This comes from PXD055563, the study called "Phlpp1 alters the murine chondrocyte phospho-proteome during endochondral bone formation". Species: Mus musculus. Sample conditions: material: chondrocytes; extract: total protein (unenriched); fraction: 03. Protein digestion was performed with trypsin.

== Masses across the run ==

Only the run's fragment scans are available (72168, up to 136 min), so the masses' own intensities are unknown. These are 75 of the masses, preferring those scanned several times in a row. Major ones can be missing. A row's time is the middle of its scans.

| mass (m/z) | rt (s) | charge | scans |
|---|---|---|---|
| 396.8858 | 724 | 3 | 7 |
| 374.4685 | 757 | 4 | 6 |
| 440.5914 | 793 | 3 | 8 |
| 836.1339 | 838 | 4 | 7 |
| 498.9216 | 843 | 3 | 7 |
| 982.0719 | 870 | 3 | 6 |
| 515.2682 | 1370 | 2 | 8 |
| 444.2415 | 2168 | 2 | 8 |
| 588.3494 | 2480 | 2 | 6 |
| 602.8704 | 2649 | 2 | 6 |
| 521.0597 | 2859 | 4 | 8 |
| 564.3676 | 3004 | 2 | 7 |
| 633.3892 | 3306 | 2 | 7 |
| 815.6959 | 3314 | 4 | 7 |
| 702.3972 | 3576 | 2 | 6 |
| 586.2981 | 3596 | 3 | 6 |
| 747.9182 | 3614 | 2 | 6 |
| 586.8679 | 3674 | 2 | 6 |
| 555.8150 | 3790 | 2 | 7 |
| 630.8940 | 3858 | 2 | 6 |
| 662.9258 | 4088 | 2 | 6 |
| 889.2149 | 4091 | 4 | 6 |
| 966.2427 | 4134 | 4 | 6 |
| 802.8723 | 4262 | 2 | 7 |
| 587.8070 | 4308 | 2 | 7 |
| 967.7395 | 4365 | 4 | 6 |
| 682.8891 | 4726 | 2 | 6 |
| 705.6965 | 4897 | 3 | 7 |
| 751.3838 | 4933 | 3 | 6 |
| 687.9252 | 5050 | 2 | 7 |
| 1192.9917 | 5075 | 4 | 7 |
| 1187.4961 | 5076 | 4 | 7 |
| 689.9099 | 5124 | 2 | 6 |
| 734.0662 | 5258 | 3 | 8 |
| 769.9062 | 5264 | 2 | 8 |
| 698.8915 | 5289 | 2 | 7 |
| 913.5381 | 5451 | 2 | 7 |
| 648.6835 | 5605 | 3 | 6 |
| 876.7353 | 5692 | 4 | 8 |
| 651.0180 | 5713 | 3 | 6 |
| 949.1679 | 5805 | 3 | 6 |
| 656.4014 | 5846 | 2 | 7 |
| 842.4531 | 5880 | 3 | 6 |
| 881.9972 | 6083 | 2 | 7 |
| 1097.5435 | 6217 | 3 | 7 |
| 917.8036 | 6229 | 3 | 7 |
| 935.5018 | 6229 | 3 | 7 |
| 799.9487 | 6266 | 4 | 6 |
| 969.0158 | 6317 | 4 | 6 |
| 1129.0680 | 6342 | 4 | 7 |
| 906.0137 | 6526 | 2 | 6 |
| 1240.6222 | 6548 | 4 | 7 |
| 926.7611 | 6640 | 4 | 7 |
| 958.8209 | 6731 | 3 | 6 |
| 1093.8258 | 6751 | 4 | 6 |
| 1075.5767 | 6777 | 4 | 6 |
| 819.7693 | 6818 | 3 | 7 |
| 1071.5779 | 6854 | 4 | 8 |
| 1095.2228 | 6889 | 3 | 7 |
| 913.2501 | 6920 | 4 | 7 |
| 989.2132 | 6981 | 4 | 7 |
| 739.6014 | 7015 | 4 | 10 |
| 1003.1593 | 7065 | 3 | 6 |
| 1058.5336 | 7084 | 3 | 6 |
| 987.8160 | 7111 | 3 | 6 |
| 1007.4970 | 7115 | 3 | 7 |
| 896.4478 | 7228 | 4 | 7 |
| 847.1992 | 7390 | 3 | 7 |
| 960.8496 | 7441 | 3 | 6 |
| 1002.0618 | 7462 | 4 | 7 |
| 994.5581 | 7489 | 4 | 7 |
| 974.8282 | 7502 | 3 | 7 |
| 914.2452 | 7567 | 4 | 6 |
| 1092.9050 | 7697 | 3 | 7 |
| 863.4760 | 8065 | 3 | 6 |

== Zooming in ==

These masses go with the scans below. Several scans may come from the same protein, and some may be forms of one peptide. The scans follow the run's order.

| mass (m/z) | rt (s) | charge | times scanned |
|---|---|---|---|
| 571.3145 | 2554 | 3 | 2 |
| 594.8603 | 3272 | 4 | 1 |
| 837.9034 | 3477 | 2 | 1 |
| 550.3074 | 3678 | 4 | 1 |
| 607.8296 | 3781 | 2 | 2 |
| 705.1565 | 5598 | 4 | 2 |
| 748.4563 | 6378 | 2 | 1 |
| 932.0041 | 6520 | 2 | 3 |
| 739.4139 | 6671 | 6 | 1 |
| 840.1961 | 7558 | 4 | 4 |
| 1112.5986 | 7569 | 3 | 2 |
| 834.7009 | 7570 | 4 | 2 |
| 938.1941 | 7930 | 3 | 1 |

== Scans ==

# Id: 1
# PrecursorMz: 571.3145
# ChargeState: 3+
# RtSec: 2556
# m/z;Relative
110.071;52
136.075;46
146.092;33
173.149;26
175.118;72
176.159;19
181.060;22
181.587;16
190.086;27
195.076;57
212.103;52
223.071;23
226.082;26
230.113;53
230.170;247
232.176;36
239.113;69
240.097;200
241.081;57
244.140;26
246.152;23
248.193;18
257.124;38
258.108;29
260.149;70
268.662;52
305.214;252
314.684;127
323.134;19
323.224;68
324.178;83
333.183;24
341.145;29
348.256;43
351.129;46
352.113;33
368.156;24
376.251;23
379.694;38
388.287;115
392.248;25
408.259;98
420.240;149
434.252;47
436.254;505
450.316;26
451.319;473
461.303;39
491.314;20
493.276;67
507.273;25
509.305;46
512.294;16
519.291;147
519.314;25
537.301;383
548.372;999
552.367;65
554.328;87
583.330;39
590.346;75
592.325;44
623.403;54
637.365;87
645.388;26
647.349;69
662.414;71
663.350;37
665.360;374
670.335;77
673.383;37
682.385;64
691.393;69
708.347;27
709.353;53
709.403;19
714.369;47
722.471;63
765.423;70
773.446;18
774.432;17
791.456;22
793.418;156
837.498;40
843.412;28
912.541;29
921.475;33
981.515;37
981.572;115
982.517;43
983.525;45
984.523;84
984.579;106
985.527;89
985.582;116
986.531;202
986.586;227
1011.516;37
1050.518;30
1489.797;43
Peptide: (tmtpro)-MTQQQENPK(tmtpro) (confidence 99%)
From: Protein flightless-1 homolog (Flii, Q9JJ28)
Assigned peaks: 451.319 y1 +K(tmtpro); 548.372 y2 +P; 662.414 y3 +N; 791.456 y4 +E; 436.254 b1 +(tmtpro)-M; 537.301 b2 +T; 665.360 b3 +Q; 793.418 b4 +Q; 921.475 b5 +Q; 1050.518 b6 +E; 645.388 y3-NH3; 773.446 y4-H2O; 774.432 y4-NH3; 519.291 b2-H2O; 647.349 b3-H2O; 408.259 a1; 509.305 a2; 637.365 a3; 765.423 a4; 212.103 int(NP); 230.113 int(TQ); 240.097 int(QE-H2O); 257.124 int(QQ); 258.108 int(QE); 323.134 int(ENP-H2O); 341.145 int(ENP); 305.214 whole tag

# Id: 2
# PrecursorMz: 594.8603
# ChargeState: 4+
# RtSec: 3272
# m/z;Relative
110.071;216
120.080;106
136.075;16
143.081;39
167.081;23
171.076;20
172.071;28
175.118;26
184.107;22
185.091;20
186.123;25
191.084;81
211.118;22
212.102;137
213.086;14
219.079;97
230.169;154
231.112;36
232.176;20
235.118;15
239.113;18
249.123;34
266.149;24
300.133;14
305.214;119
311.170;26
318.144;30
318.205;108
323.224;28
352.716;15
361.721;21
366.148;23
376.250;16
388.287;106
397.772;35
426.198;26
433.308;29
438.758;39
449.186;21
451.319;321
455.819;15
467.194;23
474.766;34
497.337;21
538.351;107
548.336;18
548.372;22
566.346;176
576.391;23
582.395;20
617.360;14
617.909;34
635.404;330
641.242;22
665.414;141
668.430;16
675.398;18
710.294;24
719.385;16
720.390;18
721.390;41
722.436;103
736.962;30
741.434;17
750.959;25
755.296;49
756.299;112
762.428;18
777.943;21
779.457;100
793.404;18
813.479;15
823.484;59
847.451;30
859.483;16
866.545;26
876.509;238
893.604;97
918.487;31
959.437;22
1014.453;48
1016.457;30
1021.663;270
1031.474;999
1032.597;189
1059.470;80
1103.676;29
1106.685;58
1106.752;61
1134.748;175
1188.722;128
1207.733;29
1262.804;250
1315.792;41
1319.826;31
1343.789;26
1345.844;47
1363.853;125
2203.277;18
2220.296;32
Peptide: (tmtpro)-K(tmtpro)GVQLQTHPNVDK(tmtpro) (confidence 99%)
From: Coatomer subunit delta (Arcn1, Q5XJY5)
Assigned peaks: 451.319 y1 +K(tmtpro); 566.346 y2 +D; 665.414 y3 +V; 779.457 y4 +N; 876.509 y5 +P; 438.758 y5²⁺; 397.772 b2²⁺ +(tmtpro)-K(tmtpro)G; 893.604 b3 +V; 1021.663 b4 +Q; 1134.748 b5 +L; 1262.804 b6 +Q; 1363.853 b7 +T; 750.959 b8²⁺ +H; 433.308 y1-H2O; 548.336 y2-H2O; 762.428 y4-NH3; 859.483 y5-NH3; 1345.844 b7-H2O; 1106.752 a5; 311.170 int(PNV); 426.198 int(PNVD); 110.071 imm(H); 305.214 whole tag

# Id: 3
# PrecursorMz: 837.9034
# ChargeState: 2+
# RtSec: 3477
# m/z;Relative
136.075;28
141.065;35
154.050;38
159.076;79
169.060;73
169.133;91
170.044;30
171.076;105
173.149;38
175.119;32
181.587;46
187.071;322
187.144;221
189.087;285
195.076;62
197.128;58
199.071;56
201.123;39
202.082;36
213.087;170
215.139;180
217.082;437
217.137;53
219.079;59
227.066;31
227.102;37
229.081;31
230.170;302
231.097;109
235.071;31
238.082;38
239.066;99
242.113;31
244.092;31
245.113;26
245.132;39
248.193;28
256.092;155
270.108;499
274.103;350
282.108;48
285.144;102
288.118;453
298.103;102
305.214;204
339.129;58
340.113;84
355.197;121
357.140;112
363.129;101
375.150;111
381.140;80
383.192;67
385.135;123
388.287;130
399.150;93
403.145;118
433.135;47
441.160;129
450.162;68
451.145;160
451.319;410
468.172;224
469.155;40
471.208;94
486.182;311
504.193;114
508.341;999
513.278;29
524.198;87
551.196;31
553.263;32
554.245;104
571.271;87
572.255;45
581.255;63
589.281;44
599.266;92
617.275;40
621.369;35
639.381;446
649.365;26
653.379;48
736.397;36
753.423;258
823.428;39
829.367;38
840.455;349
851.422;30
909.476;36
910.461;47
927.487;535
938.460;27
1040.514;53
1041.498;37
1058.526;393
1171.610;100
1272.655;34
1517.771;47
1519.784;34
Peptide: SEGETIMSSNMGK(tmtpro) (confidence 99%)
From: Coatomer subunit delta (Arcn1, Q5XJY5)
Assigned peaks: 451.319 y1 +K(tmtpro); 508.341 y2 +G; 639.381 y3 +M; 753.423 y4 +N; 840.455 y5 +S; 927.487 y6 +S; 1058.526 y7 +M; 1171.610 y8 +I; 1272.655 y9 +T; 217.082 b2 +SE; 274.103 b3 +G; 403.145 b4 +E; 504.193 b5 +T; 617.275 b6 +I; 621.369 y3-H2O; 736.397 y4-NH3; 823.428 y5-NH3; 909.476 y6-H2O; 910.461 y6-NH3; 1040.514 y7-H2O; 1041.498 y7-NH3; 199.071 b2-H2O; 256.092 b3-H2O; 385.135 b4-H2O; 486.182 b5-H2O; 599.266 b6-H2O; 189.087 a2; 375.150 a4; 589.281 a6; 159.076 int(EG-CO); 169.060 int(EG-H2O); 187.071 int(EG); 187.144 int(TI-CO); 197.128 int(TI-H2O); 202.082 int(SN); 213.087 int(ET-H2O); 215.139 int(TI); 217.137 int(IM-CO); 219.079 int(MS); 231.097 int(ET); 245.132 int(IM); 270.108 int(GET-H2O); 288.118 int(GET); 305.214 whole tag

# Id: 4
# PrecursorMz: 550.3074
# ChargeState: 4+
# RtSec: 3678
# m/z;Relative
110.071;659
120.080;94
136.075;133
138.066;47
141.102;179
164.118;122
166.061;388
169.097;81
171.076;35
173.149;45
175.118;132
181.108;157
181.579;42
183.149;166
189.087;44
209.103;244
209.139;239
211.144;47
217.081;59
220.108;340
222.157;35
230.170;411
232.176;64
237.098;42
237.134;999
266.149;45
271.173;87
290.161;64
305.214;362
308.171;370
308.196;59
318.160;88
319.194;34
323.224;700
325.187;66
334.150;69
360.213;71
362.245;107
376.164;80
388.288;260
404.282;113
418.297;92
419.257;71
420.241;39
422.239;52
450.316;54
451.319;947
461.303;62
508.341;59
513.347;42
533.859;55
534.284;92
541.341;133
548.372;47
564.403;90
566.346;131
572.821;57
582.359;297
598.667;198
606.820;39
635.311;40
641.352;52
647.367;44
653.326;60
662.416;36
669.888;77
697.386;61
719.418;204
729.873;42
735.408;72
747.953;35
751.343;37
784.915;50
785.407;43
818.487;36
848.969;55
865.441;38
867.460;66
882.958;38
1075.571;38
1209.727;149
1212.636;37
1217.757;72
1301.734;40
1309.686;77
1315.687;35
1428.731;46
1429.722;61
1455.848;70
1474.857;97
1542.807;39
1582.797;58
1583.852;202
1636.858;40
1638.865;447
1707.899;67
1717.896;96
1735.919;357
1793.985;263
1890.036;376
Peptide: (tmtpro)-VHAPPINMESVHMK(tmtpro) (confidence 90%)
From: Coatomer subunit delta (Arcn1, Q5XJY5)
Assigned peaks: 451.319 y1 +K(tmtpro); 582.359 y2 +M; 719.418 y3 +H; 360.213 y3²⁺; 818.487 y4 +V; 404.282 b1 +(tmtpro)-V; 541.341 b2 +H; 271.173 b2²⁺; 784.915 y11-H2O²⁺; 785.407 y11-NH3²⁺; 865.441 b13-H2O²⁺; 513.347 a2; 110.071 imm(H); 305.214 whole tag

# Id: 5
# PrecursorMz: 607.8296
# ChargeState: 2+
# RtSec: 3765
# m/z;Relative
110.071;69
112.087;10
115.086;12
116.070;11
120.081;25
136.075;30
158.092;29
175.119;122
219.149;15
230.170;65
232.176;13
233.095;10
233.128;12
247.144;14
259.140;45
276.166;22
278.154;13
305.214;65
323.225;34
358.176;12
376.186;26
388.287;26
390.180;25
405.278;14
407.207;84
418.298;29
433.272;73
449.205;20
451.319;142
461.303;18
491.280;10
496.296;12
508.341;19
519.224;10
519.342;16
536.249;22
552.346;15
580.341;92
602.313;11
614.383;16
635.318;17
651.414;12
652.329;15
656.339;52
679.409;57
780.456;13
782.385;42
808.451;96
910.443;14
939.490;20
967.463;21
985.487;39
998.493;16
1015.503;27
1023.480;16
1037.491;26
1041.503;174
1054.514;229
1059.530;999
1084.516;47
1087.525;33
Peptide: (tmtpro)-QFVEMTR (confidence 99%)
From: Coatomer subunit delta (Arcn1, Q5XJY5)
Assigned peaks: 175.119 y1 +R; 276.166 y2 +T; 407.207 y3 +M; 536.249 y4 +E; 635.318 y5 +V; 782.385 y6 +F; 433.272 b1 +(tmtpro)-Q; 580.341 b2 +F; 679.409 b3 +V; 808.451 b4 +E; 939.490 b5 +M; 158.092 y1-NH3; 259.140 y2-NH3; 390.180 y3-NH3; 519.224 y4-NH3; 405.278 a1; 552.346 a2; 651.414 a3; 780.456 a4; 358.176 int(FVE-H2O); 376.186 int(FVE); 112.087 imm(R-NH3); 120.081 imm(F); 305.214 whole tag

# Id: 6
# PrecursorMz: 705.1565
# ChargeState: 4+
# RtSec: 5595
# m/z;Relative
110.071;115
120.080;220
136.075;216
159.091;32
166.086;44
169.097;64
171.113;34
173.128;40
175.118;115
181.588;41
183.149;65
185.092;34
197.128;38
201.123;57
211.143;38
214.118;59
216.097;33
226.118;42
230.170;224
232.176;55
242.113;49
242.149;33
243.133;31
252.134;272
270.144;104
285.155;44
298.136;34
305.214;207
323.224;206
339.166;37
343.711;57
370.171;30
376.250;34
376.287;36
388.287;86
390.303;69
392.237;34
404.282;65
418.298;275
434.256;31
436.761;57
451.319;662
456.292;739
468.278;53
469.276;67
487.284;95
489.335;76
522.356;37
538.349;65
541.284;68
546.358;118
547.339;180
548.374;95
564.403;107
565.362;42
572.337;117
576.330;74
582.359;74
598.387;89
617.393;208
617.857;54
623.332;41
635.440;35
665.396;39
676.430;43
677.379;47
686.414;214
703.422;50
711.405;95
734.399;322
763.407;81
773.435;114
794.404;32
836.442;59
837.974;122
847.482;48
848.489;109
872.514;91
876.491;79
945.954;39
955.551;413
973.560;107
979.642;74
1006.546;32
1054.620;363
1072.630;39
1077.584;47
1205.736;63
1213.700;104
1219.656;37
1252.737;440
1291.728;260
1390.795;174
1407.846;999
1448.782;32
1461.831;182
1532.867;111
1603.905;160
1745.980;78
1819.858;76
Peptide: (tmtpro)-LAGASPATVAAAAAVGSGSK(tmtpro)DPLAR (confidence 99%)
From: Protein flightless-1 homolog (Flii, Q9JJ28)
Assigned peaks: 175.118 y1 +R; 456.292 y4 +PLA; 617.857 y9²⁺; 1291.728 y10 +G; 1390.795 y11 +V; 1461.831 y12 +A; 1532.867 y13 +A; 1603.905 y14 +A; 837.974 y15²⁺ +A; 1745.980 y16 +A; 418.298 b1 +(tmtpro)-L; 489.335 b2 +A; 546.358 b3 +G; 617.393 b4 +A; 872.514 b7 +SPA; 973.560 b8 +T; 1072.630 b9 +V; 686.414 b5-H2O; 955.551 b8-H2O; 1054.620 b9-H2O; 390.303 a1; 214.118 int(AAA); 216.097 int(GAS); 242.149 int(VAA); 252.134 int(PAT-H2O); 270.144 int(PAT); 285.155 int(AAAA); 305.214 whole tag

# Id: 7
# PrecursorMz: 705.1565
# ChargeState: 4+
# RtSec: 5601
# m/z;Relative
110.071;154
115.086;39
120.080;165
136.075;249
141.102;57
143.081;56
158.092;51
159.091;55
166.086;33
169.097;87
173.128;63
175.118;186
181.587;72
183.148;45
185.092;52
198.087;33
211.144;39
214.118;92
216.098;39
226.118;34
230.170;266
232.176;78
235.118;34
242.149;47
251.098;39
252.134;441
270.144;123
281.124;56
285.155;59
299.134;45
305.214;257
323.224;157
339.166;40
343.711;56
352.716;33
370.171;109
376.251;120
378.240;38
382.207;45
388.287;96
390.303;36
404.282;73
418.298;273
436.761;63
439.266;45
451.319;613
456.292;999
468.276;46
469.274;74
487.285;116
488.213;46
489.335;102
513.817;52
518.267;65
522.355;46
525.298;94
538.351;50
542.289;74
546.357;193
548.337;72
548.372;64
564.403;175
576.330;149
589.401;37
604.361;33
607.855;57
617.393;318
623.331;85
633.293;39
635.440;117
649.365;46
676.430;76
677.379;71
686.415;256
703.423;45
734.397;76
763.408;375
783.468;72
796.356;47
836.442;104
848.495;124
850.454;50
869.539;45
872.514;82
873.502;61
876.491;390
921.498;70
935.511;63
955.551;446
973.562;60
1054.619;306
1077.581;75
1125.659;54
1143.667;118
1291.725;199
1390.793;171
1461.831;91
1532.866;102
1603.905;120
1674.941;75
The same precursor as scan 6 and at about the same time. The peaks in common include that scan's b8, y1, y4, y10, y11, y12, y13 and y14.
Peptide: (tmtpro)-LAGASPATVAAAAAVGSGSK(tmtpro)DPLAR (confidence 99%)
From: Protein flightless-1 homolog (Flii, Q9JJ28)
Assigned peaks: 175.118 y1 +R; 456.292 y4 +PLA; 1291.725 y10; 1390.793 y11 +V; 1461.831 y12 +A; 1532.866 y13 +A; 1603.905 y14 +A; 1674.941 y15 +A; 649.365 y18³⁺ +TVA; 418.298 b1 +(tmtpro)-L; 489.335 b2 +A; 546.357 b3 +G; 617.393 b4 +A; 872.514 b7 +SPA; 973.562 b8 +T; 1143.667 b10 +VA; 158.092 y1-NH3; 439.266 y4-NH3; 686.415 b5-H2O; 783.468 b6-H2O; 955.551 b8-H2O; 1054.619 b9-H2O; 1125.659 b10-H2O; 390.303 a1; 589.401 a4; 198.087 int(GAS-H2O); 214.118 int(AAA); 216.098 int(GAS); 242.149 int(VAA); 252.134 int(PAT-H2O); 270.144 int(PAT); 285.155 int(AAAA); 305.214 whole tag

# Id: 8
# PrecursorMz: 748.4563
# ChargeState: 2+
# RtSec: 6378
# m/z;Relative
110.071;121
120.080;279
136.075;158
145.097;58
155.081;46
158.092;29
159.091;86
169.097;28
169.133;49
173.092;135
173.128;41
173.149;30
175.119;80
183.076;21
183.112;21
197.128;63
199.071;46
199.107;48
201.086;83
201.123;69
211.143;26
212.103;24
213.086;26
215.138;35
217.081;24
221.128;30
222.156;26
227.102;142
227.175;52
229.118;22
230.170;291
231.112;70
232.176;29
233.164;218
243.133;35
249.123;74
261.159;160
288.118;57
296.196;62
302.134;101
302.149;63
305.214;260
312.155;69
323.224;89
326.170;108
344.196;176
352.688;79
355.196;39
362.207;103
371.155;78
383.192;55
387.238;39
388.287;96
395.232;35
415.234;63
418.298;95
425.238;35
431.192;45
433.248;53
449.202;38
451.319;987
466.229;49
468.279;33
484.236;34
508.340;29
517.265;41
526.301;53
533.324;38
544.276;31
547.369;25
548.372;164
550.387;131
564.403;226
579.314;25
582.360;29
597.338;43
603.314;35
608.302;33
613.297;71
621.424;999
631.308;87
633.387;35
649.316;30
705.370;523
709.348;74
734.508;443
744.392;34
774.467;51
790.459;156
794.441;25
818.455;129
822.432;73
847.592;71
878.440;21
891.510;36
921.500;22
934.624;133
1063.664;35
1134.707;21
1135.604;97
Peptide: LFTAESLIGLK(tmtpro) (confidence 99%)
From: Coatomer subunit delta (Arcn1, Q5XJY5)
Assigned peaks: 451.319 y1 +K(tmtpro); 564.403 y2 +L; 621.424 y3 +G; 734.508 y4 +I; 847.592 y5 +L; 934.624 y6 +S; 1063.664 y7 +E; 1134.707 y8 +A; 261.159 b2 +LF; 362.207 b3 +T; 433.248 b4 +A; 649.316 b6 +ES; 344.196 b3-H2O; 415.234 b4-H2O; 544.276 b5-H2O; 631.308 b6-H2O; 744.392 b7-H2O; 233.164 a2; 145.097 int(TA-CO); 155.081 int(TA-H2O); 173.092 int(TA); 173.128 int(SL-CO); 183.076 int(AE-H2O); 183.112 int(SL-H2O); 199.071 int(ES-H2O); 201.086 int(AE); 201.123 int(SL); 217.081 int(ES); 221.128 int(FT-CO); 227.175 int(LI); 231.112 int(FT-H2O); 249.123 int(FT); 288.118 int(AES); 302.134 int(TAE); 449.202 int(FTAE); 120.080 imm(F); 305.214 whole tag

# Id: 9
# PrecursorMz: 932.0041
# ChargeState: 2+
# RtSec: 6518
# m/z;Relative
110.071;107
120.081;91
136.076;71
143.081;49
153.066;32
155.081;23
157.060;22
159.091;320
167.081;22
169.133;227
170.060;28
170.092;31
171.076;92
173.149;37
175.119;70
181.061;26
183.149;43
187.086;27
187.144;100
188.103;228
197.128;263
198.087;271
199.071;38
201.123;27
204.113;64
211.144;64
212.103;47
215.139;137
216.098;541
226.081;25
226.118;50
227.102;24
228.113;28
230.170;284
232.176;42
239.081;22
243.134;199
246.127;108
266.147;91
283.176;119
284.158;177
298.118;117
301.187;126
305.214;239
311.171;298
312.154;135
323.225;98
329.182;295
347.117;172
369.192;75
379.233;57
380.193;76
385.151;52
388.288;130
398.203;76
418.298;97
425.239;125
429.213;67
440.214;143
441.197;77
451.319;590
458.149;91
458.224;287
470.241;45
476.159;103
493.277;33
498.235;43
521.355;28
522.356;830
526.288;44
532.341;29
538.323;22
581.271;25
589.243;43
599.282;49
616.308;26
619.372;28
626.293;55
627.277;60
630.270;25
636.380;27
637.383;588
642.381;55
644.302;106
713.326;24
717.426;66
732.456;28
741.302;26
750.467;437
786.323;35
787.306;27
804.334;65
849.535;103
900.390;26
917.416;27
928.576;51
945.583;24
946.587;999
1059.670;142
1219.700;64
Peptide: NTLEWC(cam)LPVIDAK(tmtpro) (confidence 99%)
From: Coatomer subunit delta (Arcn1, Q5XJY5)
Assigned peaks: 451.319 y1 +K(tmtpro); 522.356 y2 +A; 637.383 y3 +D; 750.467 y4 +I; 849.535 y5 +V; 946.587 y6 +P; 1059.670 y7 +L; 1219.700 y8 +C(cam); 216.098 b2 +NT; 329.182 b3 +L; 458.224 b4 +E; 644.302 b5 +W; 804.334 b6 +C(cam); 917.416 b7 +L; 619.372 y3-H2O; 732.456 y4-H2O; 928.576 y6-H2O; 198.087 b2-H2O; 199.071 b2-NH3; 311.171 b3-H2O; 312.154 b3-NH3; 440.214 b4-H2O; 441.197 b4-NH3; 626.293 b5-H2O; 627.277 b5-NH3; 786.323 b6-H2O; 787.306 b6-NH3; 900.390 b7-NH3; 188.103 a2; 301.187 a3; 616.308 a5; 169.133 int(PV-CO); 183.149 int(LP-CO); 187.144 int(TL-CO); 197.128 int(PV); 211.144 int(LP); 215.139 int(TL); 243.134 int(LE); 347.117 int(WC(cam)); 425.239 int(PVID); 429.213 int(LEW); 458.149 int(EWC(cam)-H2O); 470.241 int(C(cam)LPV); 476.159 int(EWC(cam)); 589.243 int(LEWC(cam)); 159.091 imm(W); 305.214 whole tag

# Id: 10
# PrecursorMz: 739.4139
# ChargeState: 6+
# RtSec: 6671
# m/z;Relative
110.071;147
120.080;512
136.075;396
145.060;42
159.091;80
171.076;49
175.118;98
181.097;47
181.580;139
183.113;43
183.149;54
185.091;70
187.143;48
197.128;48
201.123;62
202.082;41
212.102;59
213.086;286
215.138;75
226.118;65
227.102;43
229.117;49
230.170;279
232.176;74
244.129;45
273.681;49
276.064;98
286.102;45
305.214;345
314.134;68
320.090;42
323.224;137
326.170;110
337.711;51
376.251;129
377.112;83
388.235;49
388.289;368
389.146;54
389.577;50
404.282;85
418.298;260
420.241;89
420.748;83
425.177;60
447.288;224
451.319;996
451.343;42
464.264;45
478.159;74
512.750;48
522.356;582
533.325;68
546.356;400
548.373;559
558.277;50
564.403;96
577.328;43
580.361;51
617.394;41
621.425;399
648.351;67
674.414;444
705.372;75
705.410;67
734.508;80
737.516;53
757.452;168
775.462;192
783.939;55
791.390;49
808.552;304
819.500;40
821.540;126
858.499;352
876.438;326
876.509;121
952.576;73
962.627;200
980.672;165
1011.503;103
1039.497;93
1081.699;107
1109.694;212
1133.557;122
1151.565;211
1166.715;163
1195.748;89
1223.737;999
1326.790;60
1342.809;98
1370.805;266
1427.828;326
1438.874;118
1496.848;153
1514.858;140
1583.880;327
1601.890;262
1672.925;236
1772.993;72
Peptide: (tmtpro)-K(tmtpro)APGFGGFGSSAVSGGSTAAMITETIIETDK(tmtpro)PK(tmtpro) with an M+2 precursor (confidence 90%)
From: Coatomer subunit delta (Arcn1, Q5XJY5)
Assigned peaks: 451.319 y1 +K(tmtpro); 548.373 y2 +P; 980.672 y3 +K(tmtpro); 1438.874 y7; 737.516 b1 +(tmtpro)-K(tmtpro); 808.552 b2 +A; 962.627 b4 +PG; 1109.694 b5 +F; 1166.715 b6 +G; 1223.737 b7 +G; 1370.805 b8 +F; 1427.828 b9 +G; 1514.858 b10 +S; 1601.890 b11 +S; 1672.925 b12 +A; 705.410 b9-H2O²⁺; 1496.848 b10-H2O; 1583.880 b11-H2O; 1081.699 a5; 1195.748 a7; 1342.809 a8; 145.060 int(GS); 187.143 int(IT-CO); 197.128 int(IT-H2O); 202.082 int(SGG); 215.138 int(IT); 226.118 int(APG); 244.129 int(VSG); 120.080 imm(F); 305.214 whole tag

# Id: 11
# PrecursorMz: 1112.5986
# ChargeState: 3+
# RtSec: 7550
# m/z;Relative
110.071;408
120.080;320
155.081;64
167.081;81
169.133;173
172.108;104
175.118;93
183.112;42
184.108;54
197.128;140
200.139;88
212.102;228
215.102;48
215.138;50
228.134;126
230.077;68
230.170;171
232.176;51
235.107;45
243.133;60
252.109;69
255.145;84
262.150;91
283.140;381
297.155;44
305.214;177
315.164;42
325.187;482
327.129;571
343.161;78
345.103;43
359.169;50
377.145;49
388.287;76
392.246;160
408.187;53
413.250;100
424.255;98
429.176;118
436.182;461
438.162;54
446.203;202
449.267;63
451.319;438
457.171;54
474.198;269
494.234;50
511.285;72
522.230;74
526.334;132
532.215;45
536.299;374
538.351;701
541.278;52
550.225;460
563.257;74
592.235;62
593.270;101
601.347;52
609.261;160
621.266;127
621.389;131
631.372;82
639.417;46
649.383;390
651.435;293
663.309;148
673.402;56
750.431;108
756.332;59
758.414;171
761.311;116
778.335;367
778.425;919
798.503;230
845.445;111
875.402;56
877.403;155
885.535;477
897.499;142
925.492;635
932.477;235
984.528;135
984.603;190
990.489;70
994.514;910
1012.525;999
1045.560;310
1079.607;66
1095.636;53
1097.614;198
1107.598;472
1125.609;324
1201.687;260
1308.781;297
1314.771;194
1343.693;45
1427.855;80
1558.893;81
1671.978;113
Peptide: (tmtpro)-SGSLEFSIPGQPNDFFPVQVSFISK(tmtpro) (confidence 99%)
From: Coatomer subunit delta (Arcn1, Q5XJY5)
Assigned peaks: 451.319 y1 +K(tmtpro); 538.351 y2 +S; 651.435 y3 +I; 798.503 y4 +F; 885.535 y5 +S; 984.603 y6 +V; 1308.781 y9 +PVQ; 392.246 b1 +(tmtpro)-S; 449.267 b2 +G; 536.299 b3 +S; 649.383 b4 +L; 778.425 b5 +E; 925.492 b6 +F; 1012.525 b7 +S; 1125.609 b8 +I; 1095.636 y7-NH3; 631.372 b4-H2O; 994.514 b7-H2O; 1107.598 b8-H2O; 621.389 a4; 750.431 a5; 897.499 a6; 984.528 a7; 1097.614 a8; 155.081 int(PG); 169.133 int(PV-CO); 184.108 int(PN-CO); 197.128 int(PV); 200.139 int(VQ-CO); 212.102 int(PN); 215.138 int(LE-CO); 228.134 int(VQ); 230.077 int(ND); 235.107 int(FS); 243.133 int(LE); 283.140 int(PGQ); 297.155 int(QVS-H2O); 315.164 int(QVS); 325.187 int(PVQ); 327.129 int(PND); 377.145 int(NDF); 424.255 int(PVQV); 474.198 int(PNDF); 494.234 int(PGQPN); 511.285 int(PVQVS); 609.261 int(PGQPND); 621.266 int(PNDFF); 120.080 imm(F); 305.214 whole tag

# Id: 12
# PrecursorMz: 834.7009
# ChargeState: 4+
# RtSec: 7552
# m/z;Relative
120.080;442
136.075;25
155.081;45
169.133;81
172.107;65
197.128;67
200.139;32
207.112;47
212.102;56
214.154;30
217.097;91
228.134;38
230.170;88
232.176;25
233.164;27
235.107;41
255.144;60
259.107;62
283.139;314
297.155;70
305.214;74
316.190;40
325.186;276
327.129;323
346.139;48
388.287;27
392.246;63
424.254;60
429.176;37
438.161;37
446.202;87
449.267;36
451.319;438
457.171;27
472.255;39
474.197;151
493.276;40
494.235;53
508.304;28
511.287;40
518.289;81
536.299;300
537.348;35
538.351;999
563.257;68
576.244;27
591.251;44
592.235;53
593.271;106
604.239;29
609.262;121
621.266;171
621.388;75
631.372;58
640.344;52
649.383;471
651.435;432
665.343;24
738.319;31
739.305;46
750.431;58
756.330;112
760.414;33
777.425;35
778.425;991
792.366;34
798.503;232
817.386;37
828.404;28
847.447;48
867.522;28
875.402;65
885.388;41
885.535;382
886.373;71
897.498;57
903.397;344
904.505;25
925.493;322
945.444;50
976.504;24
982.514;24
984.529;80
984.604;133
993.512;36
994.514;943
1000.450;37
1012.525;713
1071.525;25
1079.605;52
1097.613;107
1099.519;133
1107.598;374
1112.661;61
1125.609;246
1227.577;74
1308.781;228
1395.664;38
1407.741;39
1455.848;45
Same neutral mass as scan 11, in a different charge state and at about the same time. The peaks in common include that scan's b8, y1, y2, y3, y4, y5, y6 and y9.
Peptide: (tmtpro)-SGSLEFSIPGQPNDFFPVQVSFISK(tmtpro) (confidence 99%)
From: Coatomer subunit delta (Arcn1, Q5XJY5)
Assigned peaks: 451.319 y1 +K(tmtpro); 538.351 y2 +S; 651.435 y3 +I; 798.503 y4 +F; 885.535 y5 +S; 984.604 y6 +V; 1112.661 y7 +Q; 1308.781 y9 +PV; 1455.848 y10 +F; 392.246 b1 +(tmtpro)-S; 449.267 b2 +G; 536.299 b3 +S; 649.383 b4 +L; 778.425 b5 +E; 925.493 b6 +F; 1012.525 b7 +S; 1125.609 b8 +I; 1407.741 b11 +PGQ; 867.522 y5-H2O; 518.289 b3-H2O; 631.372 b4-H2O; 760.414 b5-H2O; 994.514 b7-H2O; 1107.598 b8-H2O; 508.304 a3; 621.388 a4; 750.431 a5; 897.498 a6; 984.529 a7; 1097.613 a8; 155.081 int(PG); 169.133 int(PV-CO); 197.128 int(PV); 200.139 int(VQ-CO); 207.112 int(FS-CO); 212.102 int(PN); 217.097 int(FS-H2O); 228.134 int(VQ); 235.107 int(FS); 283.139 int(PGQ); 325.186 int(PVQ); 327.129 int(PND); 424.254 int(PVQV); 472.255 int(FPVQ); 474.197 int(PNDF); 494.235 int(PGQPN); 511.287 int(PVQVS); 609.262 int(PGQPND); 621.266 int(PNDFF); 120.080 imm(F); 305.214 whole tag

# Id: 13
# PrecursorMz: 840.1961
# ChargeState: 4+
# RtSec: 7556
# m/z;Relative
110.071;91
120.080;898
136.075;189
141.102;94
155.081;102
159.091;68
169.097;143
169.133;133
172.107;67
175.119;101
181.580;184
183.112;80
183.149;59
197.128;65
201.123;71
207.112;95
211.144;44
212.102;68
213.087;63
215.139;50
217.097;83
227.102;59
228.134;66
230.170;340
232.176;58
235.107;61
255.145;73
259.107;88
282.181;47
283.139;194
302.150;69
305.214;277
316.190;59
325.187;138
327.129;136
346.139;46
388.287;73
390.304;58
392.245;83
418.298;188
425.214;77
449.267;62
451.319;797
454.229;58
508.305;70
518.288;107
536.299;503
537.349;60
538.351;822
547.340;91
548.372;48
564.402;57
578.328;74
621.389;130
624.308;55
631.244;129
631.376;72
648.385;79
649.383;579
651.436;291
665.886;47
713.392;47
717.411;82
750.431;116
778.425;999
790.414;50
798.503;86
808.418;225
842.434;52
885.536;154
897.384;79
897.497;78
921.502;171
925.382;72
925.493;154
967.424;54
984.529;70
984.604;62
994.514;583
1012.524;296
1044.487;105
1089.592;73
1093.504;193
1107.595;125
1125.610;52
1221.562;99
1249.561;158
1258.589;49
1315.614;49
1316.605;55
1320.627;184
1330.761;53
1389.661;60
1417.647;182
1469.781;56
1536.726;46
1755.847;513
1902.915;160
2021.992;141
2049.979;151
Relative to scan 12, the neutral mass is about 21.98 Da heavier. Recurring here: scan 12's b7, b8, y1, y2, y3, y4, y5 and y6.
Peptide: (tmtpro)-SGSLEFSIPGQPNDFFPVQVSFISK(tmtpro) plus a sodium ion in place of a proton (+21.982 Da), site not determined (confidence 90%)
From: Coatomer subunit delta (Arcn1, Q5XJY5)
Assigned peaks: 451.319 y1 +K(tmtpro); 538.351 y2 +S; 651.436 y3 +I; 798.503 y4 +F; 885.536 y5 +S; 984.604 y6 +V; 392.245 b1 +(tmtpro)-S; 449.267 b2 +G; 536.299 b3 +S; 649.383 b4 +L; 778.425 b5 +E; 925.493 b6 +F; 1012.524 b7 +S; 1125.610 b8 +I; 1755.847 b14; 1902.915 b15 +F; 2049.979 b16 +F; 518.288 b3-H2O; 631.376 b4-H2O; 994.514 b7-H2O; 1107.595 b8-H2O; 508.305 a3; 621.389 a4; 750.431 a5; 897.497 a6; 984.529 a7; 2021.992 a16; 155.081 int(PG); 169.133 int(PV-CO); 183.112 int(SL-H2O); 183.149 int(IP-CO); 197.128 int(PV); 201.123 int(SL); 207.112 int(FS-CO); 211.144 int(IP); 212.102 int(PN); 217.097 int(FS-H2O); 228.134 int(VQ); 235.107 int(FS); 283.139 int(PGQ); 325.187 int(PVQ); 631.244 int(PGQPND(na)); 120.080 imm(F); 305.214 whole tag

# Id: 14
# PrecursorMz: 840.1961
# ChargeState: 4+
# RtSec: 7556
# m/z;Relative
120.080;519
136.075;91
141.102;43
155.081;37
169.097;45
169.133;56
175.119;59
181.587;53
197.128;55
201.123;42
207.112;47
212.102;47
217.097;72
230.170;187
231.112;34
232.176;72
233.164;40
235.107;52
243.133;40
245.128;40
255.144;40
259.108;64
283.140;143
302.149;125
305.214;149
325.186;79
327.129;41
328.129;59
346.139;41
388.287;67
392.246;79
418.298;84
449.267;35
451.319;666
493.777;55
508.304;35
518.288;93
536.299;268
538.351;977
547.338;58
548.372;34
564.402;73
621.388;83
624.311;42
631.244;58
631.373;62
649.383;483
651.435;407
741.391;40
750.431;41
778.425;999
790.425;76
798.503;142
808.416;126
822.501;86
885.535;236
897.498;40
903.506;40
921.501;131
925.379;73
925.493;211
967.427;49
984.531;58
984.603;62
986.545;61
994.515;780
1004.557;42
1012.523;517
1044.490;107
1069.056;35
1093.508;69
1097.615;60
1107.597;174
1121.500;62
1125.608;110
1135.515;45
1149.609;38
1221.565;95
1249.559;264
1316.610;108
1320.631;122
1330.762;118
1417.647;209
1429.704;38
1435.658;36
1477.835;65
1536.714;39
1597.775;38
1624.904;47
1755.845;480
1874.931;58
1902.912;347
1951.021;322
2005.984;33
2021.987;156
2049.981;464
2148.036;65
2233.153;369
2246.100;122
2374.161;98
The same precursor as scan 13 and at about the same time. The peaks in common include that scan's b15, b16, y1, y2, y3, y4, y5 and y6.
Peptide: (tmtpro)-SGSLEFSIPGQPNDFFPVQVSFISK(tmtpro), carrying a sodium ion in place of a proton (+21.982 Da) at an undetermined site (confidence 90%)
From: Coatomer subunit delta (Arcn1, Q5XJY5)
Assigned peaks: 451.319 y1 +K(tmtpro); 538.351 y2 +S; 651.435 y3 +I; 798.503 y4 +F; 885.535 y5 +S; 984.603 y6 +V; 1951.021 y14; 2233.153 y17 +PGQ; 392.246 b1 +(tmtpro)-S; 449.267 b2 +G; 536.299 b3 +S; 649.383 b4 +L; 778.425 b5 +E; 925.493 b6 +F; 1012.523 b7 +S; 1125.608 b8 +I; 1755.845 b14; 1902.912 b15 +F; 2049.981 b16 +F; 2246.100 b18 +PV; 2374.161 b19 +Q; 518.288 b3-H2O; 631.373 b4-H2O; 994.515 b7-H2O; 1107.597 b8-H2O; 508.304 a3; 621.388 a4; 750.431 a5; 897.498 a6; 984.531 a7; 1097.615 a8; 2021.987 a16; 155.081 int(PG); 169.133 int(PV-CO); 197.128 int(PV); 201.123 int(SL); 207.112 int(FS-CO); 212.102 int(PN); 217.097 int(FS-H2O); 235.107 int(FS); 243.133 int(LE); 245.128 int(FP); 283.140 int(PGQ); 325.186 int(PVQ); 631.244 int(PGQPND(na)); 120.080 imm(F); 305.214 whole tag

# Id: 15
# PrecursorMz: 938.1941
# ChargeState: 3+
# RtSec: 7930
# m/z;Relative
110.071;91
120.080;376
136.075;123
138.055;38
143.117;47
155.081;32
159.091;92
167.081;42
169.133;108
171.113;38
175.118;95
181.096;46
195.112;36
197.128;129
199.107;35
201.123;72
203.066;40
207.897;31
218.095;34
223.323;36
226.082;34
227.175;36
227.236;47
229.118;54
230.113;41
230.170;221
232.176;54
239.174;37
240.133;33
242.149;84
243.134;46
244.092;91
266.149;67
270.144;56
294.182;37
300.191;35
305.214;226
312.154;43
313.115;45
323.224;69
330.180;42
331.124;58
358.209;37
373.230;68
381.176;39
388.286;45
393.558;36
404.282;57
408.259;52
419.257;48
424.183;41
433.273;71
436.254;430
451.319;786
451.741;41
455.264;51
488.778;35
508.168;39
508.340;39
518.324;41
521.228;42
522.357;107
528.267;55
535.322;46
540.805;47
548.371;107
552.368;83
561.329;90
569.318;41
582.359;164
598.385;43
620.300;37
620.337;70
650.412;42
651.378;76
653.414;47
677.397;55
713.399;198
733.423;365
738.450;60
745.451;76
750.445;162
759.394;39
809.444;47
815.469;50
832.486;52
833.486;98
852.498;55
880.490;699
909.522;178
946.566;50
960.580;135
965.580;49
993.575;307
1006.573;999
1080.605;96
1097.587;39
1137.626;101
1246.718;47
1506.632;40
Peptide: (tmtpro)-MPSLFISGLSDQLIPPVMMK(tmtpro) (confidence 99%)
From: Protein ABHD13 (Abhd13, Q80UX8)
Assigned peaks: 451.319 y1 +K(tmtpro); 582.359 y2 +M; 713.399 y3 +M; 909.522 y5 +PV; 455.264 y5²⁺; 1006.573 y6 +P; 436.254 b1 +(tmtpro)-M; 620.337 b3 +PS; 733.423 b4 +L; 880.490 b5 +F; 993.575 b6 +I; 1080.605 b7 +S; 1137.626 b8 +G; 408.259 a1; 852.498 a5; 965.580 a6; 143.117 int(GL-CO); 169.133 int(PV-CO); 171.113 int(GL); 195.112 int(PP); 197.128 int(PV); 201.123 int(SL); 203.066 int(SD); 227.175 int(LI); 242.149 int(QL); 244.092 int(DQ); 294.182 int(PPV); 313.115 int(SDQ-H2O); 331.124 int(SDQ); 120.080 imm(F); 305.214 whole tag

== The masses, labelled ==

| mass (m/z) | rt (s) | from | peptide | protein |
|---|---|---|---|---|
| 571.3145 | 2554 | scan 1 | (tmtpro)-MTQQQENPK(tmtpro) | Flii |
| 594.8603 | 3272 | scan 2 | (tmtpro)-K(tmtpro)GVQLQTHPNVDK(tmtpro) | Arcn1 |
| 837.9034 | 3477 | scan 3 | SEGETIMSSNMGK(tmtpro) | Arcn1 |
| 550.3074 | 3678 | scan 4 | (tmtpro)-VHAPPINMESVHMK(tmtpro) | Arcn1 |
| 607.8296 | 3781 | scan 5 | (tmtpro)-QFVEMTR | Arcn1 |
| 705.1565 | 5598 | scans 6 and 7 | (tmtpro)-LAGASPATVAAAAAVGSGSK(tmtpro)DPLAR | Flii |
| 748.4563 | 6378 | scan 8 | LFTAESLIGLK(tmtpro) | Arcn1 |
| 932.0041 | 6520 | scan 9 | NTLEWC(cam)LPVIDAK(tmtpro) | Arcn1 |
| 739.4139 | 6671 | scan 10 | (tmtpro)-K(tmtpro)APGFGGFGSSAVSGGSTAAMITETIIETDK(tmtpro)PK(tmtpro) with an M+2 precursor | Arcn1 |
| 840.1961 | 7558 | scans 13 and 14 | (tmtpro)-SGSLEFSIPGQPNDFFPVQVSFISK(tmtpro) + a sodium ion in place of a proton (+21.982 Da) (site open) | Arcn1 |
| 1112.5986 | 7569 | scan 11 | (tmtpro)-SGSLEFSIPGQPNDFFPVQVSFISK(tmtpro) | Arcn1 |
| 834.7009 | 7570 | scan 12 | (tmtpro)-SGSLEFSIPGQPNDFFPVQVSFISK(tmtpro) | Arcn1 |
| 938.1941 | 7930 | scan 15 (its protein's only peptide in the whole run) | (tmtpro)-MPSLFISGLSDQLIPPVMMK(tmtpro) | Abhd13 (rests on one peptide) |

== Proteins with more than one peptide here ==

- Scans 1, 6 and 7: 2 peptides of Protein flightless-1 homolog (Flii, Q9JJ28). These scans cover residues 402-426 and 1023-1031 of its 1271 residues.
- Scans 2, 3, 4, 5, 8, 9, 10, 11, 12, 13 and 14: 8 peptides of Coatomer subunit delta (Arcn1, Q5XJY5). These scans cover residues 20-26, 179-211, 244-256, 264-277, 323-335, 337-347, 436-448 and 451-475 of its 511 residues.